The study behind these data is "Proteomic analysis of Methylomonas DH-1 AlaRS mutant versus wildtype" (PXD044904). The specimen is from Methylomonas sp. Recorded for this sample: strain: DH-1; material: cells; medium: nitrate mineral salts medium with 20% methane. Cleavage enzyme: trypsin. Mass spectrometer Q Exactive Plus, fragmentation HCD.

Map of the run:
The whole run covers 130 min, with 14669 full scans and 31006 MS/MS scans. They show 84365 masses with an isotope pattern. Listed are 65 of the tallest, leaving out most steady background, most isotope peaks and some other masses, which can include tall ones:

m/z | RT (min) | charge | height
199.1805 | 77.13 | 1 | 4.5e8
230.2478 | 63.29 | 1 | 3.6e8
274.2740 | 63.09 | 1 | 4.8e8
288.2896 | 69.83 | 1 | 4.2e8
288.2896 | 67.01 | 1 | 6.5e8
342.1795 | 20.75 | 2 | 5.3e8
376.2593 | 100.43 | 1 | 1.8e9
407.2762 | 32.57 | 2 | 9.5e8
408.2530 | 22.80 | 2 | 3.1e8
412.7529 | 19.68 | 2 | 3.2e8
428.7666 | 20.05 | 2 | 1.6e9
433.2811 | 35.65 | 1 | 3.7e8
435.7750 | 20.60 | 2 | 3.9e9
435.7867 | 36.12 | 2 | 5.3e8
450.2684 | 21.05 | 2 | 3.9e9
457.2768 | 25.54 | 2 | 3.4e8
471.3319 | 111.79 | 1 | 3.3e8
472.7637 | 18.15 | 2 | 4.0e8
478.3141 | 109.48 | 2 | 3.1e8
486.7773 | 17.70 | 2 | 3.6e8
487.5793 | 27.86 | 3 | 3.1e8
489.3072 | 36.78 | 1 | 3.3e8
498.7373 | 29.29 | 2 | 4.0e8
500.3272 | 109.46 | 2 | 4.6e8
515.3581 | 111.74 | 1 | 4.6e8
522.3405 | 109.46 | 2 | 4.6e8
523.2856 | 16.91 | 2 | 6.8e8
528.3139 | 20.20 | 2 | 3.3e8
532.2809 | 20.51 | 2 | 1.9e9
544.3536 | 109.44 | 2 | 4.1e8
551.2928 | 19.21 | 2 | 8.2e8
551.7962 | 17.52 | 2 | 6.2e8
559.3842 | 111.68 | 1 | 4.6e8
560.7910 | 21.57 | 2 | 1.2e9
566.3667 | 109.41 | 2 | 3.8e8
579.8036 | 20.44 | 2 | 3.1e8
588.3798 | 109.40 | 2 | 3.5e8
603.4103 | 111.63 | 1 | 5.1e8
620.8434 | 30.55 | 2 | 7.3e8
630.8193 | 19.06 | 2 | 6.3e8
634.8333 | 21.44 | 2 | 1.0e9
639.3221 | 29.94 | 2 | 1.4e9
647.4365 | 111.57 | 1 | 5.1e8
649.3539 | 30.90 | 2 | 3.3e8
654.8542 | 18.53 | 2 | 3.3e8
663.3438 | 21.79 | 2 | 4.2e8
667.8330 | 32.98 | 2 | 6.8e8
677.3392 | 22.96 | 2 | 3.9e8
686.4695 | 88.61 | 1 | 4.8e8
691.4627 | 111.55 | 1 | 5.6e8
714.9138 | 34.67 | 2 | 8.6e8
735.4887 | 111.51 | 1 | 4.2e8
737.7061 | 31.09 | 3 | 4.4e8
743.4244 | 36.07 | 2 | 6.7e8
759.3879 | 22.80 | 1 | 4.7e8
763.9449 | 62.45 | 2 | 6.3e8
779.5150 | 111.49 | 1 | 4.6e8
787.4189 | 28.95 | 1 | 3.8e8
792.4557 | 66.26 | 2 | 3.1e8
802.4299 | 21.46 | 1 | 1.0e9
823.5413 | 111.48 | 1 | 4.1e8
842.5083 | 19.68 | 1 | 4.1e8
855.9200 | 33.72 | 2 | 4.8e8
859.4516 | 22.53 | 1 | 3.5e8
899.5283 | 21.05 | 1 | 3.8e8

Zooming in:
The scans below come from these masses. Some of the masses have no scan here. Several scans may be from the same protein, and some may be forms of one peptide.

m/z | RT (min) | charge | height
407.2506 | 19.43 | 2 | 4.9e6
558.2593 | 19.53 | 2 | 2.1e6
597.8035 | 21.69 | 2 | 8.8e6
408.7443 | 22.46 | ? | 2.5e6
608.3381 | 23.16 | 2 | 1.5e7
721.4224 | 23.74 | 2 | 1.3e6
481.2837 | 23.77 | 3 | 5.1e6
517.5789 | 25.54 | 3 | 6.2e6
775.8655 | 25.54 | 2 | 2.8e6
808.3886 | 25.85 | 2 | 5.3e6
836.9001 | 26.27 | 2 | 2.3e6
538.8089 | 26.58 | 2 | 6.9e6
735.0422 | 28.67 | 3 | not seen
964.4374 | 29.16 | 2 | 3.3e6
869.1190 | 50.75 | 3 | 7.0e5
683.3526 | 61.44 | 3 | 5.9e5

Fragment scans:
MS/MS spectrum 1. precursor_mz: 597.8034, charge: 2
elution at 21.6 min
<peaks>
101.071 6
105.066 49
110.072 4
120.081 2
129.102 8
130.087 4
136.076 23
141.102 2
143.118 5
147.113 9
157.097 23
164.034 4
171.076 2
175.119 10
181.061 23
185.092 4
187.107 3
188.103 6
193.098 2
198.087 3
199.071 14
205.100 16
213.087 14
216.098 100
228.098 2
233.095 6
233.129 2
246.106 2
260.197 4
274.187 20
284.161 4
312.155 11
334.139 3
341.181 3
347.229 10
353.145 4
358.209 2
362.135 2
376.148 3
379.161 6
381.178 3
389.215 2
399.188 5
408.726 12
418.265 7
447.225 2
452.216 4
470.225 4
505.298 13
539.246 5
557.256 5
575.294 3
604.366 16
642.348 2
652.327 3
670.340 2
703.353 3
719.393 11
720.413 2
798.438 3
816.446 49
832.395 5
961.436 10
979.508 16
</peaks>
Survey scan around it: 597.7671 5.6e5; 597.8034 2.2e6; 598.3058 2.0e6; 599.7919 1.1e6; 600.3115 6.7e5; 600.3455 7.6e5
Candidates:
1. SQYPDVSASLK (99%)
Ions assigned: 147.113 [y1]; 260.197 [y2]; 347.229 [y3]; 418.265 [y4]; 505.298 [y5]; 604.366 [y6]; 719.393 [y7]; 816.446 [y8]; 408.726 [y8 2+]; 979.508 [y9]; 216.098 [b2]; 379.161 [b3]; 129.102 [y1-H2O]; 130.087 [y1-NH3]; 798.438 [y8-H2O]; 198.087 [b2-H2O]; 199.071 [b2-NH3]; 362.135 [b3-NH3]; 188.103 [a2]; 185.092 [internal-PD-CO]; 187.107 [internal-VS]; 213.087 [internal-PD]; 312.155 [internal-PDV]; 376.148 [internal-YPD]; 399.188 [internal-PDVS]; 470.225 [internal-PDVSA]; 557.256 [internal-PDVSAS]; 101.071 [imm(Q)]; 136.076 [imm(Y)]

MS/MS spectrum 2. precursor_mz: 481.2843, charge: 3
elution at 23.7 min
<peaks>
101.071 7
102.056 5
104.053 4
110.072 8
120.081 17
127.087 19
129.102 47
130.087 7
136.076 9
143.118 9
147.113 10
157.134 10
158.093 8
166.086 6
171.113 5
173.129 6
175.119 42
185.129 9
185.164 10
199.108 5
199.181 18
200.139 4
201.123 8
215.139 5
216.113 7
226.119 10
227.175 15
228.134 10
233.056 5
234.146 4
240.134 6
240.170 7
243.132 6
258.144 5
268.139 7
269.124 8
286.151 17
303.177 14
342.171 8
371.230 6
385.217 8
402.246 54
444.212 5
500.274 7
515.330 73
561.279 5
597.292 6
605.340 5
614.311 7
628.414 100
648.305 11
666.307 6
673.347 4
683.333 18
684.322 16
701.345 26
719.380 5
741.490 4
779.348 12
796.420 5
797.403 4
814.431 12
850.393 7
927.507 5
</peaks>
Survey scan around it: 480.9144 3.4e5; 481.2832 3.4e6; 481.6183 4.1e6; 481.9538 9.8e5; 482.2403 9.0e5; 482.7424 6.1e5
Candidates:
1. KELENSILLVQR (99%)
Ions assigned: 175.119 [y1]; 303.177 [y2]; 402.246 [y3]; 515.330 [y4]; 628.414 [y5]; 258.144 [b2]; 371.230 [b3]; 500.274 [b4]; 614.311 [b5]; 701.345 [b6]; 814.431 [b7]; 927.507 [b8]; 158.093 [y1-NH3]; 286.151 [y2-NH3]; 385.217 [y3-NH3]; 240.134 [b2-H2O]; 597.292 [b5-NH3]; 683.333 [b6-H2O]; 684.322 [b6-NH3]; 342.171 [b6-H2O 2+]; 796.420 [b7-H2O]; 797.403 [b7-NH3]; 673.347 [a6]; 173.129 [internal-SI-CO]; 199.181 [internal-IL-CO]; 200.139 [internal-VQ-CO]; 201.123 [internal-SI]; 215.139 [internal-EL-CO]; 227.175 [internal-IL]; 228.134 [internal-VQ]; 243.132 [internal-EL]; 444.212 [internal-LENS]; 101.071 [imm(Q)]; 102.056 [imm(E)]

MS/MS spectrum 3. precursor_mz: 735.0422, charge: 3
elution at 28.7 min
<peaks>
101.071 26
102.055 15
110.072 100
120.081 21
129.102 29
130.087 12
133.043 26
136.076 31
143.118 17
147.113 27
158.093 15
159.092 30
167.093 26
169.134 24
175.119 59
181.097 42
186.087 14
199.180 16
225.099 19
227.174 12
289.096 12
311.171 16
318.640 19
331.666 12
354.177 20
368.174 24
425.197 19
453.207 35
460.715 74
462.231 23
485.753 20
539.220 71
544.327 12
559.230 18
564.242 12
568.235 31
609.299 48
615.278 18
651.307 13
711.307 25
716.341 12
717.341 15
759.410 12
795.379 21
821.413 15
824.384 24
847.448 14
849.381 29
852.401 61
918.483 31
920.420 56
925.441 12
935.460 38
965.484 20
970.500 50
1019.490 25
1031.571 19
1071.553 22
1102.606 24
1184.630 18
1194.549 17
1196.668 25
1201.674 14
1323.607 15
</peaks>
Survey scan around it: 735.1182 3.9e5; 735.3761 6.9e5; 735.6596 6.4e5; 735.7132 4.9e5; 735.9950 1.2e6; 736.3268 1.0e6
Candidates:
1. (+57.02)-HTDQPVNAVLTPEEAHFIK (40%)
2. H(+57.02)TDQPVNAVLTPEEAHFIK (25%)
3. HTD(+57.02)QPVNAVLTPEEAHFIK (5%)
The peaks do not settle the modification site.
Ions assigned, taking the likeliest candidate: 147.113 [y1]; 544.327 [y4]; 970.500 [y8]; 485.753 [y8 2+]; 1071.553 [y9]; 1184.630 [y10]; 539.220 [b4]; 318.640 [b5 2+]; 368.174 [b6 2+]; 849.381 [b7]; 425.197 [b7 2+]; 920.420 [b8]; 460.715 [b8 2+]; 1019.490 [b9]; 129.102 [y1-H2O]; 130.087 [y1-NH3]; 167.093 [a1]; 311.171 [internal-PVN]; 564.242 [internal-PEEAH]; 711.307 [internal-PEEAHF]; 101.071 [imm(Q)]; 102.055 [imm(E)]; 110.072 [imm(H)]; 120.081 [imm(F)]

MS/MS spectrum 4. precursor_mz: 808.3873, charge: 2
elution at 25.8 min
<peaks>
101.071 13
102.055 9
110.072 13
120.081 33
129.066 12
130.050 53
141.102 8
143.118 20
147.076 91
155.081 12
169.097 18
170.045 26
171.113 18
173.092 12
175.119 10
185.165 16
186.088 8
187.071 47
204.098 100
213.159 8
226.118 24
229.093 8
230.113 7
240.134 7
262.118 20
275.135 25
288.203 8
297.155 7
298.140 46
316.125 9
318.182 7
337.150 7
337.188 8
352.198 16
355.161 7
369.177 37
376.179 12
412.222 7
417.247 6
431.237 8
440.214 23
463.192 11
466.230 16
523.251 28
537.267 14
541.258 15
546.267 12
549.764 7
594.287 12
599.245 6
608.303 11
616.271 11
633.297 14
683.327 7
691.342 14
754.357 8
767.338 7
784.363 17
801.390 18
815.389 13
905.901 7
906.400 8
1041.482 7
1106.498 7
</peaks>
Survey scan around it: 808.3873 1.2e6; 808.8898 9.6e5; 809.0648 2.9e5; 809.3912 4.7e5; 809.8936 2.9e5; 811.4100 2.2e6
Candidates:
1. AVFNNSPAPAEAATAGQ (99%)
Ions assigned: 147.076 [y1]; 204.098 [y2]; 275.135 [y3]; 376.179 [y4]; 815.389 [y9]; 171.113 [b2]; 318.182 [b3]; 546.267 [b5]; 633.297 [b6]; 801.390 [b8]; 129.066 [y1-H2O]; 130.050 [y1-NH3]; 186.088 [y2-H2O]; 187.071 [y2-NH3]; 616.271 [b6-NH3]; 784.363 [b8-NH3]; 143.118 [a2]; 141.102 [internal-PA-CO]; 155.081 [internal-AT-H2O]; 169.097 [internal-PA]; 173.092 [internal-AT]; 229.093 [internal-NN]; 230.113 [internal-TAG]; 240.134 [internal-APA]; 262.118 [internal-FN]; 298.140 [internal-PAE]; 316.125 [internal-NNS]; 337.188 [internal-PAPA]; 369.177 [internal-APAE]; 440.214 [internal-PAEAA]; 463.192 [internal-FNNS]; 466.230 [internal-PAPAE]; 537.267 [internal-PAPAEA]; 541.258 [internal-PAEAAT]; 101.071 [imm(Q)]; 102.055 [imm(E)]; 120.081 [imm(F)]

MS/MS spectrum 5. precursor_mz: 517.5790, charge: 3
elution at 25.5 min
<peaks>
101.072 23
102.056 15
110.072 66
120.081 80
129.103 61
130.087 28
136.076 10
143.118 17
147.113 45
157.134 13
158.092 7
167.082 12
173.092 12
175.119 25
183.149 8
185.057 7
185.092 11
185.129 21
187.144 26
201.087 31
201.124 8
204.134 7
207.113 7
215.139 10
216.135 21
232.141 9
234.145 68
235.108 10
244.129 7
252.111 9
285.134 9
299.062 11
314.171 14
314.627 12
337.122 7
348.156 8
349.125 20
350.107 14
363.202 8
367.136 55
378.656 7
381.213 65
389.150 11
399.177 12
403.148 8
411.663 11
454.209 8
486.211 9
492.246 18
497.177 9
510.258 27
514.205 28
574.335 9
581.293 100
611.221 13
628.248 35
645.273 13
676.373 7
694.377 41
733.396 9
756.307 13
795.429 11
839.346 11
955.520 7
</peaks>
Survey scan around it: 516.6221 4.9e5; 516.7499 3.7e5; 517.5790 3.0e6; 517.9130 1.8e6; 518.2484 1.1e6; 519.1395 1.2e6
Candidates:
1. DNHFNQTLAEFSK (99%)
Ions assigned: 147.113 [y1]; 234.145 [y2]; 381.213 [y3]; 510.258 [y4]; 581.293 [y5]; 694.377 [y6]; 795.429 [y7]; 367.136 [b3]; 514.205 [b4]; 628.248 [b5]; 314.627 [b5 2+]; 756.307 [b6]; 378.656 [b6 2+]; 129.103 [y1-H2O]; 130.087 [y1-NH3]; 216.135 [y2-H2O]; 363.202 [y3-H2O]; 492.246 [y4-H2O]; 676.373 [y6-H2O]; 349.125 [b3-H2O]; 350.107 [b3-NH3]; 497.177 [b4-NH3]; 611.221 [b5-NH3]; 839.346 [b7-H2O]; 486.211 [a4]; 157.134 [internal-LA-CO]; 173.092 [internal-AE-CO]; 185.129 [internal-LA]; 187.144 [internal-TL-CO]; 201.087 [internal-AE]; 207.113 [internal-FS-CO]; 215.139 [internal-TL]; 235.108 [internal-FS]; 252.111 [internal-NH]; 285.134 [internal-HF]; 314.171 [internal-LAE]; 348.156 [internal-AEF]; 399.177 [internal-NHF]; 101.072 [imm(Q)]; 102.056 [imm(E)]; 110.072 [imm(H)]; 120.081 [imm(F)]

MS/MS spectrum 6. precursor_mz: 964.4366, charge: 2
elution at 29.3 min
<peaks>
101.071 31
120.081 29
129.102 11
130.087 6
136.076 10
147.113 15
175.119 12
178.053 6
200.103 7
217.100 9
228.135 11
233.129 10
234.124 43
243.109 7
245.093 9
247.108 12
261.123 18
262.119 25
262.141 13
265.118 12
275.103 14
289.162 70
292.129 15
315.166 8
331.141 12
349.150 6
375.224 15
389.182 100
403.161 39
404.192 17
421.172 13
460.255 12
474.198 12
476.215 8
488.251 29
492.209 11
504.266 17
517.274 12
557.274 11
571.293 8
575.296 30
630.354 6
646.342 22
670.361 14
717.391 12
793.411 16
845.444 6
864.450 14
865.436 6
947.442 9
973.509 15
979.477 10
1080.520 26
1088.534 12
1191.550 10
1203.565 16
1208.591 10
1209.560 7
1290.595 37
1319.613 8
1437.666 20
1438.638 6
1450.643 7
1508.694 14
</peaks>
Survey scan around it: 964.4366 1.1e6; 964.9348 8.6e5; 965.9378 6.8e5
Candidates:
1. NFSENQQTDAFAAELDK (99%)
Ions assigned: 147.113 [y1]; 262.141 [y2]; 375.224 [y3]; 504.266 [y4]; 575.296 [y5]; 646.342 [y6]; 793.411 [y7]; 864.450 [y8]; 979.477 [y9]; 1080.520 [y10]; 1208.591 [y11]; 262.119 [b2]; 349.150 [b3]; 129.102 [y1-H2O]; 130.087 [y1-NH3]; 1191.550 [y11-NH3]; 1319.613 [y12-NH3]; 245.093 [b2-NH3]; 331.141 [b3-H2O]; 234.124 [a2]; 101.071 [imm(Q)]; 120.081 [imm(F)]
Likely also present: EYQAFSDDQQSLLDNR, 2+, precursor 964.93. Ions: 175.119 [y1]; 289.162 [y2]; 404.192 [y3]; 421.172 [b3]; 492.209 [b4]; 517.274 [y4]; 630.354 [y5]; 717.391 [y6]; 845.444 [y7]; 973.509 [y8]; 1088.534 [y9]; 1203.565 [y10]; 1290.595 [y11]; 1437.666 [y12]; 1508.694 [y13]

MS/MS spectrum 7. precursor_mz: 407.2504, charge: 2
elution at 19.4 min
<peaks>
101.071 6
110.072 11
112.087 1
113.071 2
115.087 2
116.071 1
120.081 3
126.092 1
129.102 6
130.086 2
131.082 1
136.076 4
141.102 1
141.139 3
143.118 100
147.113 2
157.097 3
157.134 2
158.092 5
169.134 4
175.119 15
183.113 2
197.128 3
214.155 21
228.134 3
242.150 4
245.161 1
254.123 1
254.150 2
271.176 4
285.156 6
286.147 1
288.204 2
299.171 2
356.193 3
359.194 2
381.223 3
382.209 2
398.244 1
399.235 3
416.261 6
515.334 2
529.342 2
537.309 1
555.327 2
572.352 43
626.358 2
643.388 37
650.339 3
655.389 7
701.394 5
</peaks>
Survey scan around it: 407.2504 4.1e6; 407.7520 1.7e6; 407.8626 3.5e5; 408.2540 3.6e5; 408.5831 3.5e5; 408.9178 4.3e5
Candidates:
1. (+57.02)-LAGVQIR (85%)
Ions assigned: 175.119 [y1]; 288.204 [y2]; 416.261 [y3]; 515.334 [y4]; 572.352 [y5]; 643.388 [y6]; 242.150 [b2]; 299.171 [b3]; 398.244 [b4]; 158.092 [y1-NH3]; 399.235 [y3-NH3]; 555.327 [y5-NH3]; 626.358 [y6-NH3]; 143.118 [a1]; 214.155 [a2]; 271.176 [a3]; 129.102 [internal-GV-CO]; 157.097 [internal-GV]; 228.134 [internal-VQ]; 285.156 [internal-GVQ]; 356.193 [internal-AGVQ]; 101.071 [imm(Q)]; 112.087 [imm(R-NH3)]

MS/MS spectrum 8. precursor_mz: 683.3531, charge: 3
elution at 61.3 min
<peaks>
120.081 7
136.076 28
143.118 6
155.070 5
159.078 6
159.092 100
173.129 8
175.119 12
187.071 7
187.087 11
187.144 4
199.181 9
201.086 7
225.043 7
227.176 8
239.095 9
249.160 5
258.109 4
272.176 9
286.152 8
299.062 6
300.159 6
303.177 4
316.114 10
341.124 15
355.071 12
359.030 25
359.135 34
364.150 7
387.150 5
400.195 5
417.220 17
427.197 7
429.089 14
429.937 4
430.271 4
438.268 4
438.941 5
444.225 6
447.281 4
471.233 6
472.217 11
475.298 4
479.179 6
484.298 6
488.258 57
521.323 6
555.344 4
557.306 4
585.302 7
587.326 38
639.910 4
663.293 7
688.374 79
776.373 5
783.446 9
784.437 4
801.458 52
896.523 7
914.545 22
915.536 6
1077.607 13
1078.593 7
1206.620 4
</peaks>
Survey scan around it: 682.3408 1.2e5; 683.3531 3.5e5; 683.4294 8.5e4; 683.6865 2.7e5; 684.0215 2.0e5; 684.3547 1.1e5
Candidates:
1. GDWLLADAEYLLTVANQR (99%)
Ions assigned: 175.119 [y1]; 303.177 [y2]; 417.220 [y3]; 488.258 [y4]; 587.326 [y5]; 688.374 [y6]; 801.458 [y7]; 914.545 [y8]; 1077.607 [y9]; 359.135 [b3]; 472.217 [b4]; 585.302 [b5]; 286.152 [y2-NH3]; 400.195 [y3-NH3]; 471.233 [y4-NH3]; 783.446 [y7-H2O]; 784.437 [y7-NH3]; 896.523 [y8-H2O]; 341.124 [b3-H2O]; 444.225 [a4]; 557.306 [a5]; 159.078 [internal-AD-CO]; 187.071 [internal-AD]; 199.181 [internal-LL-CO]; 201.086 [internal-AE]; 227.176 [internal-LL]; 258.109 [internal-ADA]; 316.114 [internal-DAE]; 364.150 [internal-AEY]; 387.150 [internal-ADAE]; 479.179 [internal-DAEY]; 136.076 [imm(Y)]; 159.092 [imm(W)]

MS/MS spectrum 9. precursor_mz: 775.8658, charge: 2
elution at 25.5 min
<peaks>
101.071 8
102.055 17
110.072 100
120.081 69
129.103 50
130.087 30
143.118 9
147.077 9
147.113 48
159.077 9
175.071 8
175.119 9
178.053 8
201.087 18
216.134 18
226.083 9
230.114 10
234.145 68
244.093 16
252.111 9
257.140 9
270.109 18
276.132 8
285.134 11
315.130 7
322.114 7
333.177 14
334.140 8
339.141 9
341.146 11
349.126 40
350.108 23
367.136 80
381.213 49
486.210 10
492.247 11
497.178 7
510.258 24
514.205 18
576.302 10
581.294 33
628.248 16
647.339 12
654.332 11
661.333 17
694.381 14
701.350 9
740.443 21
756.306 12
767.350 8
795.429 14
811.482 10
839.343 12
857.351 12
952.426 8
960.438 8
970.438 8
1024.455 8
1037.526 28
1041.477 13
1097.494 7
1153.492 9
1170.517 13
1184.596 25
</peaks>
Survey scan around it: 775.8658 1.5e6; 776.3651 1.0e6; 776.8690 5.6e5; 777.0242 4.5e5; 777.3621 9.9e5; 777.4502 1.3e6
The same neutral mass as scan 5, at another charge and at about the same time. Recurring here: scan 5's b6, y1, y2, y3, y4, y5, y6 and y7.
Candidates:
1. DNHFNQTLAEFSK (99%)
Ions assigned: 147.113 [y1]; 234.145 [y2]; 381.213 [y3]; 510.258 [y4]; 581.294 [y5]; 694.381 [y6]; 795.429 [y7]; 1037.526 [y9]; 1184.596 [y10]; 661.333 [y11 2+]; 367.136 [b3]; 514.205 [b4]; 628.248 [b5]; 756.306 [b6]; 857.351 [b7]; 970.438 [b8]; 1041.477 [b9]; 1170.517 [b10]; 129.103 [y1-H2O]; 130.087 [y1-NH3]; 216.134 [y2-H2O]; 492.247 [y4-H2O]; 349.126 [b3-H2O]; 350.108 [b3-NH3]; 497.178 [b4-NH3]; 839.343 [b7-H2O]; 952.426 [b8-H2O]; 1024.455 [b9-NH3]; 1153.492 [b10-NH3]; 339.141 [a3]; 486.210 [a4]; 767.350 [prec-NH3 2+]; 201.087 [internal-AE]; 230.114 [internal-QT]; 252.111 [internal-NH]; 257.140 [internal-HF-CO]; 285.134 [internal-HF]; 101.071 [imm(Q)]; 102.055 [imm(E)]; 110.072 [imm(H)]; 120.081 [imm(F)]

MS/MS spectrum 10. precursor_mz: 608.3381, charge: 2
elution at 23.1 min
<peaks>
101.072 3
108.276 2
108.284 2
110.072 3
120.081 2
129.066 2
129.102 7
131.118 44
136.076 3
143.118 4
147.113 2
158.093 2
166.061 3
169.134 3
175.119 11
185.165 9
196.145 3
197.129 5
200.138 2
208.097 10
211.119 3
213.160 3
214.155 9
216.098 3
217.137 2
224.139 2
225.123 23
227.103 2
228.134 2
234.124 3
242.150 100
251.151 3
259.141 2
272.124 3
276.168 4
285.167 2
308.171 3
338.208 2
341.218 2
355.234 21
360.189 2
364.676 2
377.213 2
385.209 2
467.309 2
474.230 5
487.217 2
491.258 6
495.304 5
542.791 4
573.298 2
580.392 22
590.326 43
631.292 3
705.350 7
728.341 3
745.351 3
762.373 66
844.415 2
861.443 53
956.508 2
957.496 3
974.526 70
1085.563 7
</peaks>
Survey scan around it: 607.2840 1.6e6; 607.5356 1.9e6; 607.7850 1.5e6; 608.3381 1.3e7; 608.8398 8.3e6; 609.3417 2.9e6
Candidates:
1. LQLVGDVNTTR (99%)
Ions assigned: 175.119 [y1]; 276.168 [y2]; 377.213 [y3]; 491.258 [y4]; 590.326 [y5]; 705.350 [y6]; 762.373 [y7]; 861.443 [y8]; 974.526 [y9]; 242.150 [b2]; 355.234 [b3]; 158.093 [y1-NH3]; 259.141 [y2-NH3]; 360.189 [y3-NH3]; 474.230 [y4-NH3]; 573.298 [y5-NH3]; 745.351 [y7-NH3]; 844.415 [y8-NH3]; 956.508 [y9-H2O]; 957.496 [y9-NH3]; 1085.563 [y10-NH3]; 542.791 [y10-H2O 2+]; 224.139 [b2-H2O]; 225.123 [b2-NH3]; 338.208 [b3-NH3]; 214.155 [a2]; 185.165 [internal-LV-CO]; 213.160 [internal-LV]; 216.098 [internal-NT]; 272.124 [internal-VGD]; 341.218 [internal-QLV]; 385.209 [internal-LVGD]; 101.072 [imm(Q)]

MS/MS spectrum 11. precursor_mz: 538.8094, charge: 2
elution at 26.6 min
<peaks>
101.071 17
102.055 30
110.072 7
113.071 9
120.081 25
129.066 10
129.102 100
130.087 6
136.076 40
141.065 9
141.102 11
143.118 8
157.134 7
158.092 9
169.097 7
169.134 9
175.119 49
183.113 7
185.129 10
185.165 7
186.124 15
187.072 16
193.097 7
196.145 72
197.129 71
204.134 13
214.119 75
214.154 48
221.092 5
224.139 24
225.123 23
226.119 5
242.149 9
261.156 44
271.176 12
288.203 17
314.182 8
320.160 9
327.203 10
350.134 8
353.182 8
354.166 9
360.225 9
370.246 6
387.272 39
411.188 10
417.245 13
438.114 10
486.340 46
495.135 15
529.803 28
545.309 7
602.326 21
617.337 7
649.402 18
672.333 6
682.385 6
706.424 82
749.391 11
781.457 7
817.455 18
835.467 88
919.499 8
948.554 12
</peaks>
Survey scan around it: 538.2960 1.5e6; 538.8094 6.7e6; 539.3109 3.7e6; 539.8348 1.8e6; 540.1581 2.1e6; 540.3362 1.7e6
Candidates:
1. QLEGYVVLR (99%)
Ions assigned: 175.119 [y1]; 288.203 [y2]; 387.272 [y3]; 486.340 [y4]; 649.402 [y5]; 706.424 [y6]; 835.467 [y7]; 948.554 [y8]; 242.149 [b2]; 158.092 [y1-NH3]; 271.176 [y2-NH3]; 370.246 [y3-NH3]; 817.455 [y7-H2O]; 224.139 [b2-H2O]; 225.123 [b2-NH3]; 353.182 [b3-H2O]; 354.166 [b3-NH3]; 411.188 [b4-NH3]; 672.333 [b6-H2O]; 101.071 [a1]; 214.154 [a2]; 529.803 [prec-H2O 2+]; 187.072 [internal-EG]; 193.097 [internal-GY-CO]; 221.092 [internal-GY]; 320.160 [internal-GYV]; 350.134 [internal-EGY]; 102.055 [imm(E)]; 136.076 [imm(Y)]

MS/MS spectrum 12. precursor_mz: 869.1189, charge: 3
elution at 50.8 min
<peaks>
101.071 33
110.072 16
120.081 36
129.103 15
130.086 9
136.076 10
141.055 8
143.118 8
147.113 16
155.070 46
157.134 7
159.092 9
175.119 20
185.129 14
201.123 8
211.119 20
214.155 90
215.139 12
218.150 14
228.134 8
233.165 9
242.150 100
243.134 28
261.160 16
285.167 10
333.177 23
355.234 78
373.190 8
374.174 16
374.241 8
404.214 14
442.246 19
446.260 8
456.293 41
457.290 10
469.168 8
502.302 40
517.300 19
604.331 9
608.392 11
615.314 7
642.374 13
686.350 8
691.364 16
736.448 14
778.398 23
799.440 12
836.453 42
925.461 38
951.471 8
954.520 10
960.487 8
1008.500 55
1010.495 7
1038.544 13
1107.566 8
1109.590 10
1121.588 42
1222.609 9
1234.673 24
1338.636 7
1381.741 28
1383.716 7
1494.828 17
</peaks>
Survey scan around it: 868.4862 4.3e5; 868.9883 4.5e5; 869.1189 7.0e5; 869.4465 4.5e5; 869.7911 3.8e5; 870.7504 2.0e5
Candidates:
1. LEMIQIALVQQNDALFSSSIADAK (99%)
Ions assigned: 147.113 [y1]; 218.150 [y2]; 333.177 [y3]; 404.214 [y4]; 517.300 [y5]; 604.331 [y6]; 691.364 [y7]; 778.398 [y8]; 925.461 [y9]; 1038.544 [y10]; 1109.590 [y11]; 1338.636 [y13]; 243.134 [b2]; 374.174 [b3]; 615.314 [b5]; 799.440 [b7]; 1381.741 [b12]; 129.103 [y1-H2O]; 130.086 [y1-NH3]; 201.123 [y2-NH3]; 215.139 [a2]; 355.234 [internal-IQI]; 373.190 [internal-MIQ]; 101.071 [imm(Q)]; 120.081 [imm(F)]

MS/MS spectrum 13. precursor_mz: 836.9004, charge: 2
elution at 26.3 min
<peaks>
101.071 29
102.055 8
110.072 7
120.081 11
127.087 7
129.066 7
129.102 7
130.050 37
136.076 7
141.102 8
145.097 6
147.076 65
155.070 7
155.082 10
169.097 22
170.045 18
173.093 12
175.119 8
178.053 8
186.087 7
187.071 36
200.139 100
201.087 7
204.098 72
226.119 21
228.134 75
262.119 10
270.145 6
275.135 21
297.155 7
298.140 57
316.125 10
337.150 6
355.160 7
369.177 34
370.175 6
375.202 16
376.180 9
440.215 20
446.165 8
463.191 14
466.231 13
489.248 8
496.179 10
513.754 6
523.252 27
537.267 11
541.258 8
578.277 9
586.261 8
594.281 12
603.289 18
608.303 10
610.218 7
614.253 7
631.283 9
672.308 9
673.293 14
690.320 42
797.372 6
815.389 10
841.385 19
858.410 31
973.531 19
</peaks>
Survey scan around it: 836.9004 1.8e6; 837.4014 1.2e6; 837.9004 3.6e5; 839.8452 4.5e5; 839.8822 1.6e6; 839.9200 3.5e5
Against scan 4, this peptide measures about 57.03 Da heavier. Recurring here: that scan's y1, y2, y3, y4 and y9. Moved by the same mass: scan 4's b2 to 228.134, b3 to 375.202, b5 to 603.289, b6 to 690.320, b8 to 858.410.
Candidates:
1. (+57.02)-AVFNNSPAPAEAATAGQ (85%)
Ions assigned: 147.076 [y1]; 204.098 [y2]; 275.135 [y3]; 376.180 [y4]; 815.389 [y9]; 129.066 [b1]; 228.134 [b2]; 375.202 [b3]; 489.248 [b4]; 603.289 [b5]; 690.320 [b6]; 858.410 [b8]; 130.050 [y1-NH3]; 186.087 [y2-H2O]; 187.071 [y2-NH3]; 797.372 [y9-H2O]; 586.261 [b5-NH3]; 672.308 [b6-H2O]; 673.293 [b6-NH3]; 841.385 [b8-NH3]; 101.071 [a1]; 200.139 [a2]; 141.102 [internal-PA-CO]; 145.097 [internal-AT-CO]; 155.082 [internal-AT-H2O]; 169.097 [internal-PA]; 173.093 [internal-AT]; 201.087 [internal-AE]; 262.119 [internal-FN]; 298.140 [internal-PAE]; 316.125 [internal-NNS]; 369.177 [internal-APAE]; 440.215 [internal-PAEAA]; 463.191 [internal-FNNS]; 466.231 [internal-PAPAE]; 537.267 [internal-PAPAEA]; 541.258 [internal-PAEAAT]; 102.055 [imm(E)]; 120.081 [imm(F)]

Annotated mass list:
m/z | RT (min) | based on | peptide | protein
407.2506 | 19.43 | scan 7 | (+57.02)-LAGVQIR | Enzyme of heme biosynthesis (A0A177ND82)
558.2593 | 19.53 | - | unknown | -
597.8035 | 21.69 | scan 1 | SQYPDVSASLK | Enzyme of heme biosynthesis (A0A177ND82)
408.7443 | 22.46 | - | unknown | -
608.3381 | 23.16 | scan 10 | LQLVGDVNTTR | Enzyme of heme biosynthesis (A0A177ND82)
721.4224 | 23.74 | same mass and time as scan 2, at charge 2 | KELENSILLVQR | Enzyme of heme biosynthesis (A0A177ND82)
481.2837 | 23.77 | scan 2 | KELENSILLVQR | Enzyme of heme biosynthesis (A0A177ND82)
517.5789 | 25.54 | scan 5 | DNHFNQTLAEFSK | Enzyme of heme biosynthesis (A0A177ND82)
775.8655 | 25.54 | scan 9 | DNHFNQTLAEFSK | Enzyme of heme biosynthesis (A0A177ND82)
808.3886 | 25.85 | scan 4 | AVFNNSPAPAEAATAGQ | Enzyme of heme biosynthesis (A0A177ND82)
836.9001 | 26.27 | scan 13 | (+57.02)-AVFNNSPAPAEAATAGQ | Enzyme of heme biosynthesis (A0A177ND82)
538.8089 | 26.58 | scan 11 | QLEGYVVLR | Enzyme of heme biosynthesis (A0A177ND82)
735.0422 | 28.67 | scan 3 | (+57.02)-HTDQPVNAVLTPEEAHFIK (only a guess) | Enzyme of heme biosynthesis (A0A177ND82), if the peptide is right
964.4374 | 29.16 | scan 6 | NFSENQQTDAFAAELDK | Enzyme of heme biosynthesis (A0A177ND82)
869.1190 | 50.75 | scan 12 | LEMIQIALVQQNDALFSSSIADAK | Enzyme of heme biosynthesis (A0A177ND82)
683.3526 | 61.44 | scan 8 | GDWLLADAEYLLTVANQR | Enzyme of heme biosynthesis (A0A177ND82)

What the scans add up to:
- Scans 1, 2, 4, 5, 6, 7, 8, 9, 10, 11, 12 and 13: 10 peptides of Enzyme of heme biosynthesis (A1507_13675, A0A177ND82, Methylomonas koyamae). These scans cover residues 96-108, 119-130, 137-165, 257-265, 291-314, 320-354 and 369-385 of its 385 residues. Scan 3 may belong here too.